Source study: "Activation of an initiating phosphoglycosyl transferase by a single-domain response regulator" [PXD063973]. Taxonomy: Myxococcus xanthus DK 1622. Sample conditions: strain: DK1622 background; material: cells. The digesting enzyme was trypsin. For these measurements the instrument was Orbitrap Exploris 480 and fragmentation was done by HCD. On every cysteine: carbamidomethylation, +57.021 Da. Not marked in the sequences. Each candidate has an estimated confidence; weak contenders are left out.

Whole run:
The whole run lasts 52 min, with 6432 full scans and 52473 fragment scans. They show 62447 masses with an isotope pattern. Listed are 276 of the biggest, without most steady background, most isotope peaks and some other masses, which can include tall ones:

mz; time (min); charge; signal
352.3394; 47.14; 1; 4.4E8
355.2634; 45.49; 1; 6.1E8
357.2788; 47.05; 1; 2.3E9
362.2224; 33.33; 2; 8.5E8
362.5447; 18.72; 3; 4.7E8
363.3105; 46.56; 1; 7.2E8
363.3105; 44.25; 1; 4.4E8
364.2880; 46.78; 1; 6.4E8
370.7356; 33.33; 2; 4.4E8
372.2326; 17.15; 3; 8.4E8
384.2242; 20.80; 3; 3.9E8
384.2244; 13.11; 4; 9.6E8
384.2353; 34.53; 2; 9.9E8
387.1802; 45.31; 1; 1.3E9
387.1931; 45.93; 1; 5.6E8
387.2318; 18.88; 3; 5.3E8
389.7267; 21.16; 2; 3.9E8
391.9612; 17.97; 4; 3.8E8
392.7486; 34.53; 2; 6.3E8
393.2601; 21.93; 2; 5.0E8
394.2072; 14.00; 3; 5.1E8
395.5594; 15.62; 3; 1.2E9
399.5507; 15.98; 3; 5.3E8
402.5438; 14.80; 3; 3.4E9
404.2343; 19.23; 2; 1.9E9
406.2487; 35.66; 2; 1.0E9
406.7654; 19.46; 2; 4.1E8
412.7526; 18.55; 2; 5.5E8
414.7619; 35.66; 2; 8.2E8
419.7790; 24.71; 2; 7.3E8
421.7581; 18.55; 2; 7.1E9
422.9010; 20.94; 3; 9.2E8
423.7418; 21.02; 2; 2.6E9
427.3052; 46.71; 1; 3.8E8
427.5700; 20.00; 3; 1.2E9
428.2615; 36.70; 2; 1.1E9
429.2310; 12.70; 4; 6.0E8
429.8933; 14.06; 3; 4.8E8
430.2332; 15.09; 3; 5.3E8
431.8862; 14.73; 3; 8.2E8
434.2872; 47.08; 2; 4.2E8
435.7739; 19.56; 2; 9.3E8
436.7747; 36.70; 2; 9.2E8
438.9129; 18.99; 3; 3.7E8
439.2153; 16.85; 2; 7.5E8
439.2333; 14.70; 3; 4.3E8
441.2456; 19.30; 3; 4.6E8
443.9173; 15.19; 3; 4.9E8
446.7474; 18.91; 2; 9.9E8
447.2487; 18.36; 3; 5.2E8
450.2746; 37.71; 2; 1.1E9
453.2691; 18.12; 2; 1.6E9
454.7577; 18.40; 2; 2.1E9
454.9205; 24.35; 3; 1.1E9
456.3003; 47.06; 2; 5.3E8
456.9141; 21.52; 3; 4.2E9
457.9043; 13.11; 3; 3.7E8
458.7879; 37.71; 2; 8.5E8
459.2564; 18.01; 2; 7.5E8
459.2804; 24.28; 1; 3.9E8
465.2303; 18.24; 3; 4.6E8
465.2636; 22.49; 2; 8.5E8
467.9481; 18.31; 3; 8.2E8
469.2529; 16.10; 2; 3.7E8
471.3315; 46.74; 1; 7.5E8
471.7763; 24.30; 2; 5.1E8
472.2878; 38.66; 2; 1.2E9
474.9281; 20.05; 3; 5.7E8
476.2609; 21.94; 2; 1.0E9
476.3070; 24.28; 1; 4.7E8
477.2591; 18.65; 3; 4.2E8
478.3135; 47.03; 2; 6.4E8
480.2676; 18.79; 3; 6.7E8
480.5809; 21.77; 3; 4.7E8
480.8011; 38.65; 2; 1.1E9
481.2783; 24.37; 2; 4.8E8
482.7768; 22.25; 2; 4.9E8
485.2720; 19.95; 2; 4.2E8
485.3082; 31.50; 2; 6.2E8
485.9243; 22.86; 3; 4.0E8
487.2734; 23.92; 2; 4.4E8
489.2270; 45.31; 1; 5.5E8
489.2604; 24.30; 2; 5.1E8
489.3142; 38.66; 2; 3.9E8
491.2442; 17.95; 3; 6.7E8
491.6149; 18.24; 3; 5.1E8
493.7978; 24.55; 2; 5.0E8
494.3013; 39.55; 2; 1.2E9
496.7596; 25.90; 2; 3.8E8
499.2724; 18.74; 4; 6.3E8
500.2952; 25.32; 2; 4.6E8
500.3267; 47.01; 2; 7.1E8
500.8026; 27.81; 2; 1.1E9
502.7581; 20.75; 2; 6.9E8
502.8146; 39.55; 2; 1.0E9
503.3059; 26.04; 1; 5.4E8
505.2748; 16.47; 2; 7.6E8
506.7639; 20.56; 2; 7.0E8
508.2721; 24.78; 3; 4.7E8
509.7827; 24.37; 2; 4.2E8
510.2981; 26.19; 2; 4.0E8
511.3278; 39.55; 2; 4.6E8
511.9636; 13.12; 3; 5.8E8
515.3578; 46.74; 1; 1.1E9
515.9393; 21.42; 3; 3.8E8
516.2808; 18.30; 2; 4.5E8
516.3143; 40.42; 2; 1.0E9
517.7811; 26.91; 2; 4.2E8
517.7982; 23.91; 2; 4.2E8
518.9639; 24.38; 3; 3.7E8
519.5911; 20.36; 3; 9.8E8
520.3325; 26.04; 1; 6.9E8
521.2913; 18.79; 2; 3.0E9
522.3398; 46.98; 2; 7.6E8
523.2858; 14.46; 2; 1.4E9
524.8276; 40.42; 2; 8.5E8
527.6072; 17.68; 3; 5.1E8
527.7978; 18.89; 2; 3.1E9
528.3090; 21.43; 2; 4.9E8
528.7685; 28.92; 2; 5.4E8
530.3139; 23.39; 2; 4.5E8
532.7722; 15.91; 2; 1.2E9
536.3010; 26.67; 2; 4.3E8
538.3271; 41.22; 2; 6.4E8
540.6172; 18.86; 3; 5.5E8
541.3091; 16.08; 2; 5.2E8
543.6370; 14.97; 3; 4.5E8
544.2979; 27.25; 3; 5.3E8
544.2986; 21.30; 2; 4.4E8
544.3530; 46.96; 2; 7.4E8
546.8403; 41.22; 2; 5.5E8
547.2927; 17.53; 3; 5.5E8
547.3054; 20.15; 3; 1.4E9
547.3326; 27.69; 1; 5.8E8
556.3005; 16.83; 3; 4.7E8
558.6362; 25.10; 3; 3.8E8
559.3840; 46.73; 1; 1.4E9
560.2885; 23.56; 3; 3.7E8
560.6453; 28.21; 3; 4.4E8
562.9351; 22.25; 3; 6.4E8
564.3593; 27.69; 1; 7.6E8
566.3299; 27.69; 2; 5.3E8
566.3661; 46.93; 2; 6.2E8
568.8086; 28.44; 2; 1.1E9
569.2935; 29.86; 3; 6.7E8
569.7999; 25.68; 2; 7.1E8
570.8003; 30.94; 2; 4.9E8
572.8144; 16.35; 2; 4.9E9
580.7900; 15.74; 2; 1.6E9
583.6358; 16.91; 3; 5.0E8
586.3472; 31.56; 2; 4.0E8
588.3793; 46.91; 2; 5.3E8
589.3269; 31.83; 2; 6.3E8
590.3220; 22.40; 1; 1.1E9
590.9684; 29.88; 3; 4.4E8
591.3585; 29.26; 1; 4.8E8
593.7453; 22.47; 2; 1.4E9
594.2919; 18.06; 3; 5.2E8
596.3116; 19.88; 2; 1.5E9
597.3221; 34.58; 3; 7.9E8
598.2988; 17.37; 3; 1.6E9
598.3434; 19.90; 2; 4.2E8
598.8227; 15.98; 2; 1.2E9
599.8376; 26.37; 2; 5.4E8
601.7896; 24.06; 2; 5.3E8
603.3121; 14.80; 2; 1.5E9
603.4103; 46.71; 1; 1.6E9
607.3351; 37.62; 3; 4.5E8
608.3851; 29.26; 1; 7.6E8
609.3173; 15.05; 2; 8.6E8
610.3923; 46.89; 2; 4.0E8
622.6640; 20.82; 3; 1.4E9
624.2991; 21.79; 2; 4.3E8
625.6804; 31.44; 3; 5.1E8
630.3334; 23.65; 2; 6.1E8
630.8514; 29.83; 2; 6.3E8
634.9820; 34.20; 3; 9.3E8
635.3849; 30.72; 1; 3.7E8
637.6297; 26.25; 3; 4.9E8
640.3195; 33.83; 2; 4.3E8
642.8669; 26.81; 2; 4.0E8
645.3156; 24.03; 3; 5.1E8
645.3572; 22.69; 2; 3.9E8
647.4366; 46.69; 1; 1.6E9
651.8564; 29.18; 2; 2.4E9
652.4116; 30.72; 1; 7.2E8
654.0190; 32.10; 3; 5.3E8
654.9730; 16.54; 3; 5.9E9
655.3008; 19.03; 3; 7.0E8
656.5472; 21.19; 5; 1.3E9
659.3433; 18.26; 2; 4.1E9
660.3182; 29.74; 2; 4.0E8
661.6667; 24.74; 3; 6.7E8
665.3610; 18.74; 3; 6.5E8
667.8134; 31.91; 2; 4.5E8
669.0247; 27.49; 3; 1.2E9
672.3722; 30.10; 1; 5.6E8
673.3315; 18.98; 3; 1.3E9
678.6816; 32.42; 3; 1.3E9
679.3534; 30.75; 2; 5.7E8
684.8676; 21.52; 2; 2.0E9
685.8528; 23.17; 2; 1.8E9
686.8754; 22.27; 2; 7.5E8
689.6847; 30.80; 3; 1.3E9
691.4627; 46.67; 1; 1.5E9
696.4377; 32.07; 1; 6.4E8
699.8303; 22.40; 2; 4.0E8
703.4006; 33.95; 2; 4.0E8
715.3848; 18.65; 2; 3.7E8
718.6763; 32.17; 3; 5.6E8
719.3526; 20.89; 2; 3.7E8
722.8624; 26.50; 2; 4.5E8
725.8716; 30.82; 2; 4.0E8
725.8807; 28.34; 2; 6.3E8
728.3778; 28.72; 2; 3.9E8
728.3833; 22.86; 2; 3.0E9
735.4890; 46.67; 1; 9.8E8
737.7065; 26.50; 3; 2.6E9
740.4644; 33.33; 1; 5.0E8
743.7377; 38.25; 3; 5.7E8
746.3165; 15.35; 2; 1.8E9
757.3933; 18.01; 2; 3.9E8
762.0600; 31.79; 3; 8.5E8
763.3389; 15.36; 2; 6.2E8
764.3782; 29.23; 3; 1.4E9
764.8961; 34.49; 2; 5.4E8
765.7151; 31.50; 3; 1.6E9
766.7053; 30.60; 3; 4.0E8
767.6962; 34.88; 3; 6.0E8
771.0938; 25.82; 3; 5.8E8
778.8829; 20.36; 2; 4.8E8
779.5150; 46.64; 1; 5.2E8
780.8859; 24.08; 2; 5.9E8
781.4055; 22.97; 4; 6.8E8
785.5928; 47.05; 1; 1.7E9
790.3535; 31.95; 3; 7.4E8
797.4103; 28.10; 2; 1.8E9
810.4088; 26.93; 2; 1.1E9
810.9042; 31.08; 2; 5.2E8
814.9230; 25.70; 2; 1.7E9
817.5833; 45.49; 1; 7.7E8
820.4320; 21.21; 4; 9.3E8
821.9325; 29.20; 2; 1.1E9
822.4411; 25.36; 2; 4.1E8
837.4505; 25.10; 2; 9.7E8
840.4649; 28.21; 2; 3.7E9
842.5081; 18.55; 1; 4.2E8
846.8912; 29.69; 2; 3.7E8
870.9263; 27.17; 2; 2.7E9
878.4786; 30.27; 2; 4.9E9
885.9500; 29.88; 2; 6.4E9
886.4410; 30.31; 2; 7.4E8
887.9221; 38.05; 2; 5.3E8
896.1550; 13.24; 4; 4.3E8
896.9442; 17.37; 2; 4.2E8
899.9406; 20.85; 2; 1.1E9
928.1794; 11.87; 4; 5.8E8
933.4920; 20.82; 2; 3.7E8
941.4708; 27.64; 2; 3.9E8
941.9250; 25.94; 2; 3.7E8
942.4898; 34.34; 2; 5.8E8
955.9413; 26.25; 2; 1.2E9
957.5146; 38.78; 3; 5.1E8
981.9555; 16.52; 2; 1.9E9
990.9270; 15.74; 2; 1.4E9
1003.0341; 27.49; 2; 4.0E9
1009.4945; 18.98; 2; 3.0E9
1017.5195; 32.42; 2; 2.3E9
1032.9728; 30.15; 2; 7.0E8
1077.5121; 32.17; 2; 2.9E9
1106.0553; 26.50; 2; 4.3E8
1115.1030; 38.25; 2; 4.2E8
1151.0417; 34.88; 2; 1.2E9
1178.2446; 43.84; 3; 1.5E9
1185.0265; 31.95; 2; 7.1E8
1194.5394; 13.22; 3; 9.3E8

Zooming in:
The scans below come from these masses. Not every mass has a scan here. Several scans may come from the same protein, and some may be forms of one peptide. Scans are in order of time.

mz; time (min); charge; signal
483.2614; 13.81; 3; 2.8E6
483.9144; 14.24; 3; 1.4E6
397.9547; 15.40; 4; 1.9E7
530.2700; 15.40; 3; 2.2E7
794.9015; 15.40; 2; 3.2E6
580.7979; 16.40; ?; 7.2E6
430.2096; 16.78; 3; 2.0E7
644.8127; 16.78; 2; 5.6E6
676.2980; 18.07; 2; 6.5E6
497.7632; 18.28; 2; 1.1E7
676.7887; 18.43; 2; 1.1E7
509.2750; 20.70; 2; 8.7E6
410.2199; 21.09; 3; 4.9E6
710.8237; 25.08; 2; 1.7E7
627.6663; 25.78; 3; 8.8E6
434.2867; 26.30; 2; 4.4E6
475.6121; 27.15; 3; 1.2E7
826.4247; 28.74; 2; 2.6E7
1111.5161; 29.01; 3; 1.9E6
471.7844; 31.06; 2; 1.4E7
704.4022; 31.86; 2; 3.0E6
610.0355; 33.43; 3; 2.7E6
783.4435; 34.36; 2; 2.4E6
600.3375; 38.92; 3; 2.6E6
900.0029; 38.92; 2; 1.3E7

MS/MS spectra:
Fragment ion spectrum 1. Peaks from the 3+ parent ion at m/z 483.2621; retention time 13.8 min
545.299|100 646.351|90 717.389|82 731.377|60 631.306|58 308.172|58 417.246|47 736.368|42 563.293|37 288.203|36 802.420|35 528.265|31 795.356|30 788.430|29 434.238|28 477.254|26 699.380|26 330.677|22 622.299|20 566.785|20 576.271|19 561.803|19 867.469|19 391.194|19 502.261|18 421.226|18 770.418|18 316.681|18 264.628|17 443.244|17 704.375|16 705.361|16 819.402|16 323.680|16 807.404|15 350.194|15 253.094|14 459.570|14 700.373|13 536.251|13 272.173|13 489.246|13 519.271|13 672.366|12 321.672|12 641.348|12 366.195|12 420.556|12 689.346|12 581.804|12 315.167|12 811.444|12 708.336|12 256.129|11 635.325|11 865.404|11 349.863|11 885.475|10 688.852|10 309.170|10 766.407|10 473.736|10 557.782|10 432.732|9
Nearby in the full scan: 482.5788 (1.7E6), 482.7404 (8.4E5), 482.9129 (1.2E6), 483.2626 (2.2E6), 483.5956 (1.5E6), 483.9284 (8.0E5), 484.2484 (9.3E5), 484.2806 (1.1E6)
Labelled peaks: 256.13: int. PGT | 288.20: y2 | 308.17: b3 | 315.17: y5-NH3++ | 321.67: b7-H2O++ | 323.68: y5++ | 330.68: b7++ | 350.19: y6-H2O++ | 366.20: b8++ | 417.25: y3 | 434.24: y8-H2O++ | 443.24: y8++ | 477.25: precursor-H2O+++ | 545.30: y4 | 561.80: y11-H2O++ | 563.29: b6 | 646.35: y5 | 699.38: y6-H2O | 717.39: y6 | 731.38: b8 | 770.42: y7-H2O | 788.43: y7 | 802.42: b9 | 867.47: y8-H2O | 885.48: y8
Proposed peptide: IGHPGTPAATQELR [99%]
Looks chimeric with: ADVDHVAVLHSER, 3+, precursor 483.25. Ions: 391.19: y3 | 708.34: b7 | 807.40: b8 | 811.44: y7

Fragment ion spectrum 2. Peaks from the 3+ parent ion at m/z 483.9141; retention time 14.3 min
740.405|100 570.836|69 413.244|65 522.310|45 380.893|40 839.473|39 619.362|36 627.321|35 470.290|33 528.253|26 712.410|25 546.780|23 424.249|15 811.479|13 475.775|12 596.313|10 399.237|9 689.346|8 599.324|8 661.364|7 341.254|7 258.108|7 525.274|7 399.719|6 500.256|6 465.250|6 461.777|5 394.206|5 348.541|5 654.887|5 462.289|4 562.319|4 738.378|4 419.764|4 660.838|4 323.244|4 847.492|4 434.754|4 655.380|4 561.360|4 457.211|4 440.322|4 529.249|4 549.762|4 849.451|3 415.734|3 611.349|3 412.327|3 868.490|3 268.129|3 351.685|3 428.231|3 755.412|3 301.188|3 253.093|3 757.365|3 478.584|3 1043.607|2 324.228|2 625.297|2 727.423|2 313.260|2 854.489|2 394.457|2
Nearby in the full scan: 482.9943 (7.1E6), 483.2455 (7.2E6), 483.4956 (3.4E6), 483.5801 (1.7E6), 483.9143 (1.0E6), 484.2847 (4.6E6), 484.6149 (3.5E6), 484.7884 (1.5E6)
Labelled peaks: 258.11: b3 | 351.69: y7++ | 399.72: y8-NH3++ | 465.25: y9++ | 546.78: y10++ | 596.31: y11++ | 660.84: y12++ | 689.35: y13++
Proposed peptide: AGEVYNIGGGAERR with an M+1 precursor [85%]; or something else [15%]

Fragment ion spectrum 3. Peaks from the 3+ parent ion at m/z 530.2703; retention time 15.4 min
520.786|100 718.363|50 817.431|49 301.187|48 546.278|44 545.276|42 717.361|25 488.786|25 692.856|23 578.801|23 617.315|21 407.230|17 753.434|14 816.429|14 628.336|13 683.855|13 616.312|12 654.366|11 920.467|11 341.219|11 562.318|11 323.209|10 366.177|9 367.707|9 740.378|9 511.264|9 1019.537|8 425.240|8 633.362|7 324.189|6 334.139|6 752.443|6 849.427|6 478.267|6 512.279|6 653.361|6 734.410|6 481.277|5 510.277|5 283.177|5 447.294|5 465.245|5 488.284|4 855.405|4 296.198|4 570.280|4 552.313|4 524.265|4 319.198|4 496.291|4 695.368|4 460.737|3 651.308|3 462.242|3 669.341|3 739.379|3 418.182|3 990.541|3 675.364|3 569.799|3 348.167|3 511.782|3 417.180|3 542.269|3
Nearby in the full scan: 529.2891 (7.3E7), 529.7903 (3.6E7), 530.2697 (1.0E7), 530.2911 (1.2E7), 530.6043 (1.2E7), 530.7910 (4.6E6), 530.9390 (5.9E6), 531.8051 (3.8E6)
Labelled peaks: 301.19: y3-H2O | 319.20: y3 | 334.14: b3 | 348.17: int. EVH-H2O | 366.18: int. EVH | 367.71: y7++ | 447.29: y4 | 460.74: y9++ | 462.24: y13+++ | 465.25: int. EVHV | 510.28: y10++ | 511.26: y14+++ | 524.27: precursor-H2O+++ | 562.32: y5 | 569.80: y11-H2O++ | 570.28: y11-NH3++ | 578.80: y11++ | 628.34: y12++ | 633.36: y6 | 669.34: b6 | 683.86: y13-H2O++ | 692.86: y13++ | 734.41: y7 | 740.38: b7 | 849.43: y8 | 855.41: b8 | 920.47: y9 | 1019.54: y10
Proposed peptide: GFEVHVADTADKATK [99%]
Looks chimeric with: QLVTAPM[Oxidation]PGK, 2+, precursor 529.29. Ions: 341.22: b3 | 545.28: y5 | 616.31: y6 | 717.36: y7 | 816.43: y8

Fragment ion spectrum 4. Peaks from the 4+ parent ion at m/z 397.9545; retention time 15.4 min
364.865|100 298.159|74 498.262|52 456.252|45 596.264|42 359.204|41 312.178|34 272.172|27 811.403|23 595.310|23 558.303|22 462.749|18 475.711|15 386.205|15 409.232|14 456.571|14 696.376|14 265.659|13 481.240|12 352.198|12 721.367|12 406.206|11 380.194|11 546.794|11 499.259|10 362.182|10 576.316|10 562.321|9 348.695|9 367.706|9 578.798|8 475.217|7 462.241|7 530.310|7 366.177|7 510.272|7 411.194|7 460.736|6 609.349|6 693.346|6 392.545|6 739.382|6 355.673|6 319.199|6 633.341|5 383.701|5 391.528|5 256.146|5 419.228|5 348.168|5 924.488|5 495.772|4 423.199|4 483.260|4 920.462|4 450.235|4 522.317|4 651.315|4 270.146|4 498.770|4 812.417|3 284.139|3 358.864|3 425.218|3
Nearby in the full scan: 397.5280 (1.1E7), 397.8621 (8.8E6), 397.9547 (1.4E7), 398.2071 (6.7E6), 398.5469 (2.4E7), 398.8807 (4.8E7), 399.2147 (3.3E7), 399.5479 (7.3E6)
The same neutral mass as scan 3, at another charge and at about the same time. Recurring here: scan 3's y3, y5, y7++, y9, y9++, y10++, y11++ and y13+++.
Labelled peaks: 319.20: y3 | 367.71: y7++ | 383.70: y14++++ | 386.21: y11+++ | 419.23: y12+++ | 425.22: y8++ | 460.74: y9++ | 462.24: y13+++ | 510.27: y10++ | 562.32: y5 | 578.80: y11++ | 651.32: b6-H2O | 920.46: y9
Proposed peptide: GFEVHVADTADKATK [90%]

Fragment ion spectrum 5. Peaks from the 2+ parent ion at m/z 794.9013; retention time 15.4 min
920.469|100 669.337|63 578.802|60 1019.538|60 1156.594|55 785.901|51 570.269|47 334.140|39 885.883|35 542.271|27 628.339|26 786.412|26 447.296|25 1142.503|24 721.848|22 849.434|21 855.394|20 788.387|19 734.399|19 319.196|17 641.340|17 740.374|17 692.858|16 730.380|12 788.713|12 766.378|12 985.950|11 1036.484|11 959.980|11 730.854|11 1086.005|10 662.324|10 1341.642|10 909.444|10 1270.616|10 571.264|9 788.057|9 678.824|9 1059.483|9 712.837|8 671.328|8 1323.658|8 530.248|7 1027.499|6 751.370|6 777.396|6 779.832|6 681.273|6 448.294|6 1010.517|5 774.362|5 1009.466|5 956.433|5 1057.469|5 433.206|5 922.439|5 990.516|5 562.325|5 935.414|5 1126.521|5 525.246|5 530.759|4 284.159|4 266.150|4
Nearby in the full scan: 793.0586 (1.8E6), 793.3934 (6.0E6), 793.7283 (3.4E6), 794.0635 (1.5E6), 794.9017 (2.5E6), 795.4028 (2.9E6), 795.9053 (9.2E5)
Same neutral mass as scan 4, at another charge and at about the same time. Shared peaks include that scan's y3, y5, y9 and y11++.
Labelled peaks: 319.20: y3 | 334.14: b3 | 433.21: b4 | 447.30: y4 | 542.27: a5 | 562.33: y5 | 570.27: b5 | 578.80: y11++ | 628.34: y12++ | 641.34: a6 | 662.32: b13-H2O++ | 669.34: b6 | 671.33: b13++ | 692.86: y13++ | 712.84: b14-H2O++ | 721.85: b14++ | 734.40: y7 | 740.37: b7 | 766.38: y14++ | 785.90: precursor-H2O++ | 849.43: y8 | 855.39: b8 | 920.47: y9 | 956.43: b9 | 1009.47: b10-H2O | 1019.54: y10 | 1027.50: b10 | 1142.50: b11 | 1156.59: y11 | 1270.62: b12 | 1323.66: b13-H2O | 1341.64: b13
Proposed peptide: GFEVHVADTADKATK [99%]

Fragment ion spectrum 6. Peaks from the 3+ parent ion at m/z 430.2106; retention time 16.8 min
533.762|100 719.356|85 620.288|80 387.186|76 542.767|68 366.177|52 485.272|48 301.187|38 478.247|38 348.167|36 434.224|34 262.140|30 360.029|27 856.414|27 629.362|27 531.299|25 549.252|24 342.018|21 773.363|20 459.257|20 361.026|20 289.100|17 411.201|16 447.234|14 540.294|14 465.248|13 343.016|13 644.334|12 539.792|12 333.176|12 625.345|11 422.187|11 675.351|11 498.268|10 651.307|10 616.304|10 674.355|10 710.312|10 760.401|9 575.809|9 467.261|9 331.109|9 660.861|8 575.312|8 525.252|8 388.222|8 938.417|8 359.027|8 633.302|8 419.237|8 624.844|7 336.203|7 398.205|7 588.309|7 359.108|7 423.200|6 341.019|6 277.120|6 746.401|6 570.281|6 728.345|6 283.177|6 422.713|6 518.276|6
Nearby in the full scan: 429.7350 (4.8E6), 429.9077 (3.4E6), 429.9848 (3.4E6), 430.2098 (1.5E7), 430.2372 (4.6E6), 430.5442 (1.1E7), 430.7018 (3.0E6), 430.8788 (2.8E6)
Compared with scan 5, the neutral mass is about 300.18 Da lighter. Shifted by that mass: that scan's y5 to 262.14 (y2 here), y7 to 434.22 (y4 here), y8 to 549.25 (y5 here), y9 to 620.29 (y6 here), y10 to 719.36 (y7 here).
Labelled peaks: 262.14: y2 | 333.18: y3 | 336.20: int. VHV | 348.17: int. EVH-H2O | 366.18: int. EVH | 387.19: int. VADT | 411.20: y11+++ | 423.20: int. HVAD | 434.22: y4 | 465.25: int. EVHV | 478.25: y9++ | 533.76: y10-H2O++ | 542.77: y10++ | 549.25: y5 | 616.30: y11++ | 620.29: y6 | 719.36: y7 | 856.41: y8
Proposed peptide: GFEVHVADTADK [99%]

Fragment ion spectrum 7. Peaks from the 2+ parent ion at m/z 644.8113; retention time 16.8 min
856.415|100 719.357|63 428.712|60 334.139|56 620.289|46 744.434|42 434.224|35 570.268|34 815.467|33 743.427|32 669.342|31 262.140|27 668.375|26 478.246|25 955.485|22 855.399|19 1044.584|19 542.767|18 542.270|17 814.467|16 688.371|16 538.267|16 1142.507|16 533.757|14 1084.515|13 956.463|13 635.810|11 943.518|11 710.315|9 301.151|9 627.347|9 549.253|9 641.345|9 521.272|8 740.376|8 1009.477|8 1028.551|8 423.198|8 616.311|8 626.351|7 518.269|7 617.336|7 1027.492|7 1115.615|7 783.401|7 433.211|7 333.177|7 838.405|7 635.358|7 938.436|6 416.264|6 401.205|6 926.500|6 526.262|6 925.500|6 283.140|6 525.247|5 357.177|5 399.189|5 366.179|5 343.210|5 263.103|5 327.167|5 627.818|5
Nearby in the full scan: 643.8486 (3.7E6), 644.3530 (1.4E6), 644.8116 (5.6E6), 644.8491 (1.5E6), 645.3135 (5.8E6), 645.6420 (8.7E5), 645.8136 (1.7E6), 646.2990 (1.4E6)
Same neutral mass as scan 6, at another charge and at about the same time. The peaks in common include that scan's y3, y4, y5, y6, y7, y8, y9++ and y10++.
Labelled peaks: 262.14: y2 | 333.18: y3 | 334.14: b3 | 366.18: int. EVH | 423.20: int. HVAD | 428.71: y8++ | 433.21: b4 | 434.22: y4 | 478.25: y9++ | 533.76: y10-H2O++ | 542.27: a5 | 542.77: y10++ | 549.25: y5 | 570.27: b5 | 620.29: y6 | 635.81: precursor-H2O++ | 641.35: a6 | 669.34: b6 | 719.36: y7 | 740.38: b7 | 838.41: y8-H2O | 855.40: b8 | 856.42: y8 | 938.44: b9-H2O | 955.49: y9 | 1009.48: b10-H2O | 1027.49: b10 | 1142.51: b11
Proposed peptide: GFEVHVADTADK [99%]

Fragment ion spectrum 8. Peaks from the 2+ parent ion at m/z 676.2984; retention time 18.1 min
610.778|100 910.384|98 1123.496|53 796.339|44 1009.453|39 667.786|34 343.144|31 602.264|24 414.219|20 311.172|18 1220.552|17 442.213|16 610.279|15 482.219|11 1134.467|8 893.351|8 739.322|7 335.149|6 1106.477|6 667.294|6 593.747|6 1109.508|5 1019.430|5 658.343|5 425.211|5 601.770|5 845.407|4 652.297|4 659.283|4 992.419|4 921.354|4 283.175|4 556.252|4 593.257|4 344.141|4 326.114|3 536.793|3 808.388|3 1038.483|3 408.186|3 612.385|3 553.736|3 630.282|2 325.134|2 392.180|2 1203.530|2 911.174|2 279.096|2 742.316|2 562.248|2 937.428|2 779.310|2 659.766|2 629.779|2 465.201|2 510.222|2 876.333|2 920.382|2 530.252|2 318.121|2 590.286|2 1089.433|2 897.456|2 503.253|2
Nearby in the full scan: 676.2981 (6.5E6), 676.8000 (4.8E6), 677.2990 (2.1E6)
Labelled peaks: 311.17: int. PNV | 318.12: y2-NH3 | 325.13: b3-H2O | 326.11: b3-NH3 | 335.15: y2 | 343.14: b3 | 414.22: a4 | 442.21: b4 | 482.22: y3 | 553.74: y9-NH3++ | 556.25: b5 | 562.25: y9++ | 601.77: y10-H2O++ | 602.26: y10-NH3++ | 610.28: y4 | 610.78: y10++ | 667.29: precursor-H2O++ | 667.79: precursor-NH3++ | 739.32: y5 | 742.32: b7 | 779.31: y6-NH3 | 796.34: y6 | 893.35: y7-NH3 | 910.38: y7 | 992.42: y8-NH3 | 1009.45: y8 | 1106.48: y9-NH3 | 1123.50: y9 | 1203.53: y10-NH3 | 1220.55: y10
Proposed peptide: MPNVNGEQFCR [99%]

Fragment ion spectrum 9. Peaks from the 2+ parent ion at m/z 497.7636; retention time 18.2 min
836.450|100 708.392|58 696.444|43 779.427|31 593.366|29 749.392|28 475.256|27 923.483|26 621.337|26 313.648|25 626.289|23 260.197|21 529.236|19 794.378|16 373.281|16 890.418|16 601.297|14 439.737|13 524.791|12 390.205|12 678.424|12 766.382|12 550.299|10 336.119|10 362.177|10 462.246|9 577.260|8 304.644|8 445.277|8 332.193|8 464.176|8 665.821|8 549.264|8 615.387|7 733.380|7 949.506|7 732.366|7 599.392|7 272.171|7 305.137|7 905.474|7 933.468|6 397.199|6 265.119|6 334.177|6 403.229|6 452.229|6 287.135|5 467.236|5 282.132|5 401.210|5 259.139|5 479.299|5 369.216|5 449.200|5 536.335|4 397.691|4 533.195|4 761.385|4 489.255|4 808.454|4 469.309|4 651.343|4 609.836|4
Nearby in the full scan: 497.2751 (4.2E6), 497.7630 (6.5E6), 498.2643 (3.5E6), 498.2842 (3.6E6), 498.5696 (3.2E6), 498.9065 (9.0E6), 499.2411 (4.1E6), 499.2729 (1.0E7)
Labelled peaks: 259.14: a4 | 260.20: y2 | 287.14: b4 | 334.18: int. GYI | 336.12: int. DGY | 373.28: y3 | 449.20: int. DGYI | 462.25: y9++ | 489.26: precursor-NH3++ | 593.37: y5 | 708.39: y6 | 779.43: y7 | 836.45: y8 | 905.47: y9-H2O | 923.48: y9
Proposed peptide: ASGADGYILK [99%]
Looks chimeric with: QRDEPPAPTPIIR, 3+, precursor 497.28. Ions: 529.24: b4 | 626.29: b5 | 696.44: y6 | 794.38: b7

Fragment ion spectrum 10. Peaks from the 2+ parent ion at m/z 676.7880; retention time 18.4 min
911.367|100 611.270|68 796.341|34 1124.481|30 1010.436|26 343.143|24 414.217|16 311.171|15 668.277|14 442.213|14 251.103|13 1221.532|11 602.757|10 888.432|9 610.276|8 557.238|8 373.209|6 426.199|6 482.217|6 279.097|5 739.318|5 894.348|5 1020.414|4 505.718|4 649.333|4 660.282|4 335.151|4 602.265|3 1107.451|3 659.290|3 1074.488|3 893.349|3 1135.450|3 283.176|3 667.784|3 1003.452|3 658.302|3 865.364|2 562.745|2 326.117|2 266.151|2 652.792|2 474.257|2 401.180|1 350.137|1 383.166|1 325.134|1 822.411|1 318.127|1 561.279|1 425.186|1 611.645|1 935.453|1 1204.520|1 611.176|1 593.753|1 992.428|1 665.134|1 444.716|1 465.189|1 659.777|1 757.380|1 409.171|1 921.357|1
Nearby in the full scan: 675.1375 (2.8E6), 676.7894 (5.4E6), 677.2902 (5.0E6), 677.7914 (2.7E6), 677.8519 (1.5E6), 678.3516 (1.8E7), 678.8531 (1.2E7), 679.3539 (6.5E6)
Against scan 8, this peptide measures about 0.98 Da heavier. Recurring here: scan 8's b3, b4, y2, y3, y4, y5 and y6. Shifted by that mass, divided by the ion's charge: scan 8's b5 to 557.24, y7 to 911.37, y8 to 1010.44, y9 to 1124.48, y9++ to 562.75.
Labelled peaks: 311.17: int. PNV | 318.13: y2-NH3 | 325.13: b3-H2O | 326.12: b3-NH3 | 335.15: y2 | 343.14: b3 | 414.22: a4 | 425.19: b4-NH3 | 426.20: int. PNVN[Deamidated] | 442.21: b4 | 465.19: y3-NH3 | 482.22: y3 | 505.72: y8++ | 557.24: b5 | 562.75: y9++ | 602.27: y10-H2O++ | 602.76: y10-NH3++ | 610.28: y4 | 611.27: y10++ | 667.78: precursor-H2O++ | 668.28: precursor-NH3++ | 739.32: y5 | 796.34: y6 | 893.35: y7-H2O | 894.35: y7-NH3 | 911.37: y7 | 992.43: y8-H2O | 1010.44: y8 | 1107.45: y9-NH3 | 1124.48: y9 | 1221.53: y10
Proposed peptide: MPNVN[Deamidated]GEQFCR [99%]

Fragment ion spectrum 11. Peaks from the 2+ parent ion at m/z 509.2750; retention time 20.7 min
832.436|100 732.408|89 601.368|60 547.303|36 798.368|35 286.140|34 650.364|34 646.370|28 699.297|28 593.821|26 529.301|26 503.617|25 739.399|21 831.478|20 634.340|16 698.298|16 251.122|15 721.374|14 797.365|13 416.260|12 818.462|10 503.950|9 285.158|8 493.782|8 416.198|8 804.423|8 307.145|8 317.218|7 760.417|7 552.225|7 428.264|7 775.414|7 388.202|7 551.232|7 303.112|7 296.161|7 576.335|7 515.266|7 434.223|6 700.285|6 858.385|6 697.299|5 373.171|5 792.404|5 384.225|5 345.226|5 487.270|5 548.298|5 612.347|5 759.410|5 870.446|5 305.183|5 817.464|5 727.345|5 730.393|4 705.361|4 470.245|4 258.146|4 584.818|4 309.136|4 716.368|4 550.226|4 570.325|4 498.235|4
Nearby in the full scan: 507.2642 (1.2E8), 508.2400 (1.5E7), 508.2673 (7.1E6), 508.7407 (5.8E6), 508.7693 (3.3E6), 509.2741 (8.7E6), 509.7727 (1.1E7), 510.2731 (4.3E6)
Labelled peaks: 258.15: a3 | 285.16: int. GNL | 286.14: b3 | 303.11: int. MGN | 317.22: y3 | 384.23: int. GNLV | 416.20: int. MGNL | 601.37: y6 | 732.41: y7 | 831.48: y8
Proposed peptide: DAVMGNLVAK [90%]

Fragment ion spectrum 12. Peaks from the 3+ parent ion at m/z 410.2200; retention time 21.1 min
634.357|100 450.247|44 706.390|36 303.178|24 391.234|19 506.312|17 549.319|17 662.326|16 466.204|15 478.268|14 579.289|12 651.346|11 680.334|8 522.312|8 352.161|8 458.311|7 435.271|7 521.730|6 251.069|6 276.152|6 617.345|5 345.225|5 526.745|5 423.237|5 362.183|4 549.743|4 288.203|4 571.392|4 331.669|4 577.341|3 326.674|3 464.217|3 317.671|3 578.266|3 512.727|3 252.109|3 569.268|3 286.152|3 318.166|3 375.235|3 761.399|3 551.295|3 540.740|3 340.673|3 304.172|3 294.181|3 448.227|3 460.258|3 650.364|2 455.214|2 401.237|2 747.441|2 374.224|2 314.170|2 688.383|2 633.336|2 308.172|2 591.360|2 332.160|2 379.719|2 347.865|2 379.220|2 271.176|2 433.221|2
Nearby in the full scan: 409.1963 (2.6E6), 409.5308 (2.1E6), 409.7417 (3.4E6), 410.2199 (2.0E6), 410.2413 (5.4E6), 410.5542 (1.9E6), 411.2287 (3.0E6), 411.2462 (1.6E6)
Labelled peaks: 286.15: y3-NH3 | 303.18: y3 | 331.67: b6-H2O++ | 332.16: b6-NH3++ | 340.67: b6++ | 352.16: b3 | 433.22: y4-NH3 | 450.25: y4 | 466.20: b4 | 549.32: y5 | 551.30: a5 | 579.29: b5 | 633.34: y6-NH3 | 650.36: y6 | 662.33: b6-H2O | 680.33: b6 | 761.40: b7-H2O
Proposed peptide: DVHNITVFAGR [99%]

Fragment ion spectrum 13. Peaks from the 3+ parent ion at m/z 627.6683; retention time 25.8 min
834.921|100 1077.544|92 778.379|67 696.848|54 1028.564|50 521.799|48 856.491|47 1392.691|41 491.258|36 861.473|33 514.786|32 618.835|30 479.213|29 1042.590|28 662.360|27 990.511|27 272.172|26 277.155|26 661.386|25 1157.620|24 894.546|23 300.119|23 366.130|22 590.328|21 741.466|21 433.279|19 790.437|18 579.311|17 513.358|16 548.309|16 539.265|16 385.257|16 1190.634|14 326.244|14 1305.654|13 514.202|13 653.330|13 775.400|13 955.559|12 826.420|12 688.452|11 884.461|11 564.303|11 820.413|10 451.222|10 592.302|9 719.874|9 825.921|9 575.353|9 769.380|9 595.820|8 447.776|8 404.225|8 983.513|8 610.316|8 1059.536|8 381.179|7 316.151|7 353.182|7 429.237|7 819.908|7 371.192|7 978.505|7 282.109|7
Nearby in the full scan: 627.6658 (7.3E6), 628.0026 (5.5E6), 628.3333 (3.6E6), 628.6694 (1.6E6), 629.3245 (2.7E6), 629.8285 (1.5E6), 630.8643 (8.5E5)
Labelled peaks: 277.16: int. LY | 316.15: int. SDI | 326.24: b3 | 366.13: int. YSD | 433.28: y4 | 479.21: int. LYSD | 548.31: y5 | 595.82: y11++ | 653.33: y12++ | 661.39: y6 | 696.85: y13++ | 769.38: y14-H2O++ | 778.38: y14++ | 790.44: y7 | 825.92: y15-H2O++ | 826.42: y15-NH3++ | 834.92: y15++ | 861.47: y8 | 884.46: y16++ | 990.51: y9 | 1059.54: y10-H2O | 1077.54: y10 | 1190.63: y11 | 1305.65: y12 | 1392.69: y13
Proposed peptide: LVLYSDISEAELDGKTK [99%]
Looks chimeric with: KVGQFVDGFENAVSGTAR, 3+, precursor 627.99. Ions: 404.23: y4 | 491.26: y5 | 590.33: y6 | 978.51: b9

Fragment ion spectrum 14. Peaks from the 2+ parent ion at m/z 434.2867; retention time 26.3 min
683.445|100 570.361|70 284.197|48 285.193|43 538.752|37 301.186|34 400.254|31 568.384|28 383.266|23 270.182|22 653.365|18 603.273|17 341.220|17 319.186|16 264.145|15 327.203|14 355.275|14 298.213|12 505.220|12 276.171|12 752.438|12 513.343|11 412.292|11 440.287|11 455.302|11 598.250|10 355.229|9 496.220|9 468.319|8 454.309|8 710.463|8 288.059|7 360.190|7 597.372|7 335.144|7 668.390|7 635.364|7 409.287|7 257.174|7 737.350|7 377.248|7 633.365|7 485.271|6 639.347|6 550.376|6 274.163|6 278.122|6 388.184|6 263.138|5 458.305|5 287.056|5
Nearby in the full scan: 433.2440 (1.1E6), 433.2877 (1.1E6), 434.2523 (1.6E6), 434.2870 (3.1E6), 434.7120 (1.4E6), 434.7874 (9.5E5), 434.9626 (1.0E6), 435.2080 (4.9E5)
Labelled peaks: 257.17: y5++ | 270.18: int. GLV | 284.20: int. ILG | 285.19: int. VGK | 298.21: b3 | 301.19: y3 | 327.20: int. GLVG | 355.23: b4 | 383.27: int. LGLV | 400.25: y4 | 468.32: b5 | 513.34: y5 | 570.36: y6 | 683.45: y7
Proposed peptide: AILGLVGKP [99%]

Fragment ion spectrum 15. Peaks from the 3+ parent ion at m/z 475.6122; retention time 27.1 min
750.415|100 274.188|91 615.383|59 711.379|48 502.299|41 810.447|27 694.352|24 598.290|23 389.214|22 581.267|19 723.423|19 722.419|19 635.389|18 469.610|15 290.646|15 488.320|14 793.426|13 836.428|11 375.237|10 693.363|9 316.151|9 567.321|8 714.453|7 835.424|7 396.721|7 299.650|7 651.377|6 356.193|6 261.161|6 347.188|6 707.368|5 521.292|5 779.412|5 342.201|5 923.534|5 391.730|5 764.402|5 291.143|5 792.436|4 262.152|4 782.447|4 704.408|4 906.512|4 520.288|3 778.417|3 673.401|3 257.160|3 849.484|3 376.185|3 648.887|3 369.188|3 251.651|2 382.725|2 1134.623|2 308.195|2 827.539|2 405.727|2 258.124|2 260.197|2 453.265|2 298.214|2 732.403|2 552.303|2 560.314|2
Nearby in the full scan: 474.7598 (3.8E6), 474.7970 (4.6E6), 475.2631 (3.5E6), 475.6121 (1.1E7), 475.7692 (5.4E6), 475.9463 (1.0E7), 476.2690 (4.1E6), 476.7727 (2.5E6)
Labelled peaks: 251.65: y4++ | 257.16: y2-NH3 | 274.19: y2 | 290.65: b5-H2O++ | 299.65: b5++ | 308.20: y5++ | 342.20: int. LLD | 347.19: b6-H2O++ | 356.19: b6++ | 369.19: b3-NH3 | 389.21: y3 | 396.72: b7-H2O++ | 405.73: b7++ | 453.27: b8-H2O++ | 469.61: precursor-H2O+++ | 502.30: y4 | 567.32: b10-H2O++ | 581.27: b5-NH3 | 598.29: b5 | 615.38: y5 | 648.89: y11++ | 693.36: b6-H2O | 694.35: b6-NH3 | 711.38: b6 | 714.45: y6 | 782.45: a7 | 792.44: b7-H2O | 793.43: b7-NH3 | 810.45: b7 | 827.54: y7 | 906.51: b8-NH3 | 923.53: b8 | 1134.62: b10-NH3
Proposed peptide: QTRPDLVLLDVR [99%]
Looks chimeric with: LLAYLTVR, 2+, precursor 474.80. Ions: 298.21: b3 | 375.24: y3 | 488.32: y4 | 722.42: y6

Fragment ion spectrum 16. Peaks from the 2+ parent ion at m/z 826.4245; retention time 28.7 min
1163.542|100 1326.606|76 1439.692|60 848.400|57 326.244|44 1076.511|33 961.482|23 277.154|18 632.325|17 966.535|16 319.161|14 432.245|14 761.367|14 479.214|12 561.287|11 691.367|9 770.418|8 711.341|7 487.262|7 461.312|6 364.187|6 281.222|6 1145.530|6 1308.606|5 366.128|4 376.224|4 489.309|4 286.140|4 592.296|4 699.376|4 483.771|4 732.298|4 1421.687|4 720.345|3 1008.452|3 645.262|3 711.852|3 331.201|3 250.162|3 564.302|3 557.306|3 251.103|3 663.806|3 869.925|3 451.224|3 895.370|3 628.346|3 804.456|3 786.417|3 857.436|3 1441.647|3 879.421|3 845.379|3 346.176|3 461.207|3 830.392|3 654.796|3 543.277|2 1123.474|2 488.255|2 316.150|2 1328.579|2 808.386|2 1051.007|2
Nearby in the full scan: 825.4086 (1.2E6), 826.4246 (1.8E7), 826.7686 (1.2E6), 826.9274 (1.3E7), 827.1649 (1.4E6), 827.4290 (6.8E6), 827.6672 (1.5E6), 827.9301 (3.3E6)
Against scan 13, this peptide measures about 229.15 Da lighter. Recurring here: that scan's b3. Moved by the same mass: that scan's y5 to 319.16 (y3 here), y6 to 432.25 (y4 here), y7 to 561.29 (y5 here), y8 to 632.33 (y6 here), y9 to 761.37 (y7 here).
Labelled peaks: 251.10: int. YS | 277.15: int. LY | 286.14: int. LDG | 316.15: int. SDI | 319.16: y3 | 326.24: b3 | 346.18: int. LYS-H2O | 364.19: int. LYS | 366.13: int. YSD | 376.22: int. VLY | 432.25: y4 | 461.31: a4 | 479.21: int. LYSD | 489.31: b4 | 543.28: y5-H2O | 561.29: y5 | 632.33: y6 | 654.80: y12-H2O++ | 663.81: y12++ | 691.37: b6 | 711.34: y13-H2O++ | 720.35: y13++ | 761.37: y7 | 804.46: b7 | 830.39: y8-H2O | 848.40: y8 | 961.48: y9 | 1076.51: y10 | 1145.53: y11-H2O | 1163.54: y11 | 1308.61: y12-H2O | 1326.61: y12 | 1421.69: y13-H2O | 1439.69: y13
Proposed peptide: LVLYSDISEAELDGK [99%]

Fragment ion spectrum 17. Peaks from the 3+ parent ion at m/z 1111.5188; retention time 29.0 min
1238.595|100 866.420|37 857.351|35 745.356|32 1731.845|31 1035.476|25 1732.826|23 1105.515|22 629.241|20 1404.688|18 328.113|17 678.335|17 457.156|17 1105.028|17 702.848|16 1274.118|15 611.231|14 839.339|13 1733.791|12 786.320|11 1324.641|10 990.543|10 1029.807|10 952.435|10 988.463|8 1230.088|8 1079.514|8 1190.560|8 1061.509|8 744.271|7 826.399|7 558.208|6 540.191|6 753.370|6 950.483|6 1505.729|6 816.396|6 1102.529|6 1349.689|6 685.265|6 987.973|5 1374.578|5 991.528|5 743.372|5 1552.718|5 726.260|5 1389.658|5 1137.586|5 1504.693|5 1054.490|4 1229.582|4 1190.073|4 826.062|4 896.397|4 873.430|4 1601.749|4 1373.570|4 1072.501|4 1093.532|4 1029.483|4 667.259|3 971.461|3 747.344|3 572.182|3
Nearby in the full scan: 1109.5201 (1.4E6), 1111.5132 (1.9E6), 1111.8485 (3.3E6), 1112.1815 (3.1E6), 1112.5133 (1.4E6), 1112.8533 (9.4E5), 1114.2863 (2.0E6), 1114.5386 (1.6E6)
Labelled peaks: 328.11: int. DPD | 457.16: int. PDDE | 558.21: int. PDDET | 629.24: int. PDDETA | 667.26: b6-H2O | 678.34: y5 | 685.27: b6 | 702.85: y12++ | 753.37: y13++ | 786.32: b7 | 839.34: b8-H2O | 857.35: b8 | 866.42: y15++ | 950.48: y8 | 952.44: y17++ | 987.97: y18++ | 1035.48: y29+++ | 1061.51: y19++ | 1079.51: y9 | 1105.03: y20++ | 1105.52: precursor-H2O+++ | 1190.07: y22++ | 1229.58: y23-H2O++ | 1230.09: y23-NH3++ | 1238.60: y23++ | 1274.12: y24++ | 1324.64: y25++ | 1404.69: y12 | 1505.73: y13 | 1552.72: y29++ | 1731.85: y15
Proposed peptide: LDPDDETAPGLSFAGDPETPEVEGSKPWYGR [90%]

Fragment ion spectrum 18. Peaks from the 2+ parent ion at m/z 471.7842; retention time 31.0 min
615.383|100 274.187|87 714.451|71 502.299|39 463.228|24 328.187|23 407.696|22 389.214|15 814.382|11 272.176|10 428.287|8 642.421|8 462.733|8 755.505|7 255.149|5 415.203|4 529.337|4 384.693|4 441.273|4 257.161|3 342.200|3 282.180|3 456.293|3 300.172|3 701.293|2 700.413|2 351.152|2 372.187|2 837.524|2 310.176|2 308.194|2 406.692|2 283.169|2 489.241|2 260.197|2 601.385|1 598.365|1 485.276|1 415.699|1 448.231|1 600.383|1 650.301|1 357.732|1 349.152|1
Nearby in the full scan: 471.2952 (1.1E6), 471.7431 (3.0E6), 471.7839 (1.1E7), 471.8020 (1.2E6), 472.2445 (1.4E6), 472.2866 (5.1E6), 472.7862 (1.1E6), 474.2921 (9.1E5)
Compared with scan 15, this peptide measures about 482.26 Da lighter. Shared peaks include scan 15's y2, y3, y4, y5, y5++ and y6. Shifted by that mass: scan 15's b7 to 328.19 (b3 here), b8 to 441.27 (b4 here).
Labelled peaks: 257.16: y2-NH3 | 274.19: y2 | 308.19: y5++ | 310.18: b3-H2O | 328.19: b3 | 342.20: int. LLD | 357.73: y6++ | 372.19: y3-NH3 | 389.21: y3 | 441.27: b4 | 485.28: y4-NH3 | 502.30: y4 | 615.38: y5 | 714.45: y6
Proposed peptide: DLVLLDVR [95%]

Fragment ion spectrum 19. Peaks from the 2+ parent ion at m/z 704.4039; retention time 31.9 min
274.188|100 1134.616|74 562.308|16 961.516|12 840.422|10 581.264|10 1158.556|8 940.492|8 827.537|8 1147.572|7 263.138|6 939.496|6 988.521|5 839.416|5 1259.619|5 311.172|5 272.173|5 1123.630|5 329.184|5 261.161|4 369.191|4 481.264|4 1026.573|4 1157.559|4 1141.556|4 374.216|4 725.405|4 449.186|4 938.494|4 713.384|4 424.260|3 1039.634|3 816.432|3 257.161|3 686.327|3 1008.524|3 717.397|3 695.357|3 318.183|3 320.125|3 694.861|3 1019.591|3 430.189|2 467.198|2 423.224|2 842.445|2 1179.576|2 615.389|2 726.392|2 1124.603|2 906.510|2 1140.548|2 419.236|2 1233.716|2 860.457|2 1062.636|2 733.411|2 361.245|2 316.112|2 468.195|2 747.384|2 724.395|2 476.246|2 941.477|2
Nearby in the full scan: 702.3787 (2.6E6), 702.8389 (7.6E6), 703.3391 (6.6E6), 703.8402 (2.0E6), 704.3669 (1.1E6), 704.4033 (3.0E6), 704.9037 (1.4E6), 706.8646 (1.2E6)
Compared with scan 15, the neutral mass is about 17.02 Da lighter. The peaks in common include that scan's y2, y5 and y7. Moved by the same mass: scan 15's b5 to 581.26, b8 to 906.51.
Labelled peaks: 257.16: y2-NH3 | 274.19: y2 | 369.19: b3 | 581.26: b5 | 615.39: y5 | 827.54: y7 | 906.51: b8 | 1019.59: b9 | 1039.63: y9 | 1134.62: b10
Proposed peptide: [Gln->pyro-Glu]-QTRPDLVLLDVR [99%]

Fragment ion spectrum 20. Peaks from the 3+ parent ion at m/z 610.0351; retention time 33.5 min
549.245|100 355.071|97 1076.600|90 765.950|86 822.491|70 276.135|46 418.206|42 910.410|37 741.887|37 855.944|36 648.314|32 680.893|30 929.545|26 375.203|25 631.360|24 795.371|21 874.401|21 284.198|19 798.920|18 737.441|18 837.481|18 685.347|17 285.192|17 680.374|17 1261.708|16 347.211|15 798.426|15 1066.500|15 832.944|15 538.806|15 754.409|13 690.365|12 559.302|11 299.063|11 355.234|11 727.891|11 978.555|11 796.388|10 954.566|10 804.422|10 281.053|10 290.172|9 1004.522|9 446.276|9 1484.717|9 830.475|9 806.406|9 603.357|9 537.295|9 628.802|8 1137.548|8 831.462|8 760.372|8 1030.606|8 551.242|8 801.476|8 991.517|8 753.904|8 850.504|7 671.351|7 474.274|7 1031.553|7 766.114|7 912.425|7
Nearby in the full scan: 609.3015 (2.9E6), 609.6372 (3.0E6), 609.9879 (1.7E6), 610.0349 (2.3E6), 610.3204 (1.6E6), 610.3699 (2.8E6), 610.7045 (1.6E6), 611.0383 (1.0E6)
Against scan 14, the neutral mass is about 960.52 Da heavier. The peaks in common include scan 14's b4. Shifted by that mass, divided by the ion's charge: scan 14's y3 to 1261.71 (y11 here), y5++ to 737.44 (y13++ here).
Labelled peaks: 284.20: int. ILG | 285.19: int. VGK | 355.23: b4 | 537.30: y4 | 538.81: y9++ | 631.36: y11++ | 680.89: y12++ | 737.44: y13++ | 765.95: y14++ | 822.49: y15++ | 850.50: y7 | 1076.60: y9 | 1261.71: y11
Proposed peptide: AILGLVGKPESLIQYVK [99%]
Looks chimeric with: GAFVVGSAAGVDFVMGDAR, 3+, precursor 609.30. Ions: 276.14: b3 | 375.20: b4 | 418.21: y4 | 474.27: b5 | 549.25: y5 | 648.31: y6 | 910.41: y8 | 1066.50: y10

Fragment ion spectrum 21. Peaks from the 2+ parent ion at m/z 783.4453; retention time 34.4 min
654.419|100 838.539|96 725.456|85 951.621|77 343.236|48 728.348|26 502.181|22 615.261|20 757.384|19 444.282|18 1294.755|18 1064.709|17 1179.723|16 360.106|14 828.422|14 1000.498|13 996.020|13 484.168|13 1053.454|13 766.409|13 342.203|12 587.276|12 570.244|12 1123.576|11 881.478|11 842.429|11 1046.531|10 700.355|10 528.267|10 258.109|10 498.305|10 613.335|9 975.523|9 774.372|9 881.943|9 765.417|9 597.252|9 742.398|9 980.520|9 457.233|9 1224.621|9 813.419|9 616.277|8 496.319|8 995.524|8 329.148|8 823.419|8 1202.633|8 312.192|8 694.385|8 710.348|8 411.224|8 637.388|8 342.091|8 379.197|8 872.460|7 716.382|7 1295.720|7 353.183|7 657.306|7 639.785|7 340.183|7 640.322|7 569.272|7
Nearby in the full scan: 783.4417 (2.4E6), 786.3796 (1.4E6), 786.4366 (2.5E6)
Labelled peaks: 312.19: int. PLT | 342.09: int. EDD-H2O | 342.20: int. DLL | 343.24: y3 | 360.11: int. EDD | 444.28: y4 | 457.23: int. DDLL | 484.17: b5-H2O | 502.18: b5 | 597.25: b6-H2O | 615.26: b6 | 637.39: y6-NH3 | 654.42: y6 | 700.36: a7 | 725.46: y7 | 728.35: b7 | 823.42: b8-H2O | 838.54: y8 | 951.62: y9 | 1064.71: y10 | 1179.72: y11 | 1294.76: y12
Proposed peptide: AAEDDLLLAPLTPVK [99%]

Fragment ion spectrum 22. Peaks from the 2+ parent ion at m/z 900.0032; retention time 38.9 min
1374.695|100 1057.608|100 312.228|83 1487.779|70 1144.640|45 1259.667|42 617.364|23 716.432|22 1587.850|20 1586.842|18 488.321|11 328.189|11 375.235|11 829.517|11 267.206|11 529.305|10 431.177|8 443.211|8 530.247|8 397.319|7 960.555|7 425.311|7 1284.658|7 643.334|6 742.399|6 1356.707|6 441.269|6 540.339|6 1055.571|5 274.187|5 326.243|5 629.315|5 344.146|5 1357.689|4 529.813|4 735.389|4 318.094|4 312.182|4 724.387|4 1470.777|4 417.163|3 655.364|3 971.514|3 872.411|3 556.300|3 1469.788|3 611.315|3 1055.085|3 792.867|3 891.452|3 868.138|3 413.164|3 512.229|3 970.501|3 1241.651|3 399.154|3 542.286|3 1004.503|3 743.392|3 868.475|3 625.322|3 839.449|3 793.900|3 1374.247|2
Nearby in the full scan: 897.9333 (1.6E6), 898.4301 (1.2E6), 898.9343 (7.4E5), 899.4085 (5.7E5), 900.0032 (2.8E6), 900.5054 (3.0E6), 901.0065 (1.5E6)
Labelled peaks: 274.19: y2 | 312.23: b3 | 318.09: int. DDS | 326.24: int. LVI | 328.19: int. VID | 344.15: int. IDD | 375.24: y3 | 397.32: a4 | 425.31: b4 | 431.18: int. IDDS | 441.27: int. LVID | 443.21: int. VIDD | 488.32: y4 | 529.31: y9++ | 540.34: b5 | 617.36: y5 | 655.36: b6 | 716.43: y6 | 724.39: b7-H2O | 735.39: y13-H2O++ | 742.40: b7 | 829.52: y7 | 839.45: b8 | 960.56: y8 | 970.50: b9 | 1057.61: y9 | 1144.64: y10 | 1241.65: y11-H2O | 1259.67: y11 | 1374.70: y12 | 1487.78: y13 | 1586.84: y14 | 1587.85: y14 isotope
Proposed peptide: VLVIDDSPMLVELTVR [99%]

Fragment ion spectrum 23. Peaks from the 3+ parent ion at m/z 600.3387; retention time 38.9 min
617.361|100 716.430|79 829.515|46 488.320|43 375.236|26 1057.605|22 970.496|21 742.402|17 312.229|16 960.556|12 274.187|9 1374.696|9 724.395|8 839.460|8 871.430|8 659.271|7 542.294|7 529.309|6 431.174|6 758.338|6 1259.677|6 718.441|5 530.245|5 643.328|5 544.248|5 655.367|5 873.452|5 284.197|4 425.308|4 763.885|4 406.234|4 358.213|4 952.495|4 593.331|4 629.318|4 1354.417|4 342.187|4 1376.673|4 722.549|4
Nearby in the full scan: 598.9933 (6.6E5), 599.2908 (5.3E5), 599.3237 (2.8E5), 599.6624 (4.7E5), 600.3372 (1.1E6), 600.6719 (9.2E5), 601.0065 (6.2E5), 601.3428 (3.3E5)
The same neutral mass as scan 22, at another charge and at about the same time. Shared peaks include that scan's y5, y6, y7, y8, y9, y9++, y11 and y12.
Labelled peaks: 274.19: y2 | 312.23: b3 | 342.19: int. PML | 358.21: y3-NH3 | 375.24: y3 | 425.31: b4 | 431.17: int. IDDS | 488.32: y4 | 529.31: y9++ | 617.36: y5 | 655.37: b6 | 716.43: y6 | 724.40: b7-H2O | 742.40: b7 | 829.52: y7 | 839.46: b8 | 960.56: y8 | 970.50: b9 | 1057.61: y9 | 1259.68: y11 | 1374.70: y12
Proposed peptide: VLVIDDSPMLVELTVR [99%]

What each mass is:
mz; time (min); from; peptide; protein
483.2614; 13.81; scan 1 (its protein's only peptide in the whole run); IGHPGTPAATQELR; Signal peptide peptidase SppA (A0AAE6KW46) (rests on one peptide)
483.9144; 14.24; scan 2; AGEVYNIGGGAERR with an M+1 precursor; rfbB
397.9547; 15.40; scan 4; GFEVHVADTADKATK; frzZ
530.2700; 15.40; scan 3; GFEVHVADTADKATK; frzZ
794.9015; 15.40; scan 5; GFEVHVADTADKATK; frzZ
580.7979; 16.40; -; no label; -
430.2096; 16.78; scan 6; GFEVHVADTADK; frzZ
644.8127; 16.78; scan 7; GFEVHVADTADK; frzZ
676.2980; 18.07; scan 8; MPNVNGEQFCR; frzZ
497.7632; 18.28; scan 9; ASGADGYILK; frzZ
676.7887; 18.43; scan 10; MPNVN[Deamidated]GEQFCR; frzZ
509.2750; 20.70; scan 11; DAVMGNLVAK; frzZ
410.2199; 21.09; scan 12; DVHNITVFAGR; PEGA domain-containing protein (Q1D0E8)
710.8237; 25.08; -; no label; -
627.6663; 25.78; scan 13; LVLYSDISEAELDGKTK; frzZ
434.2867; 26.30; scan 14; AILGLVGKP; rfbB
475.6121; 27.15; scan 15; QTRPDLVLLDVR; frzZ
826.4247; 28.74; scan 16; LVLYSDISEAELDGK; frzZ
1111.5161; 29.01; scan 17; LDPDDETAPGLSFAGDPETPEVEGSKPWYGR; PEGA domain-containing protein (Q1D0E8)
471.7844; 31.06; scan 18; DLVLLDVR; frzZ
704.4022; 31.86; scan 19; [Gln->pyro-Glu]-QTRPDLVLLDVR; frzZ
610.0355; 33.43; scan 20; AILGLVGKPESLIQYVK; rfbB
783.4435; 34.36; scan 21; AAEDDLLLAPLTPVK; PEGA domain-containing protein (Q1D0E8)
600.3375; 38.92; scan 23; VLVIDDSPMLVELTVR; frzZ
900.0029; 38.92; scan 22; VLVIDDSPMLVELTVR; frzZ

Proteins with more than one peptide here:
- Scans 2, 14 and 20: 3 peptides of dTDP-glucose 4,6-dehydratase (rfbB, Q1D3J2). These scans cover residues 235-248 and 255-271 of its 341 residues.
- Scans 3, 4, 5, 6, 7, 8, 9, 10, 11, 13, 15, 16, 18, 19, 22 and 23: 10 peptides of Response regulator FrzZ (frzZ, Q1D4V4). These scans cover residues 4-19, 77-103, 191-205, 211-233 and 273-282 of its 290 residues.
- Scans 12, 17 and 21: 3 peptides of PEGA domain-containing protein (MXAN_5738, Q1D0E8). These scans cover residues 67-81, 203-213 and 246-276 of its 345 residues.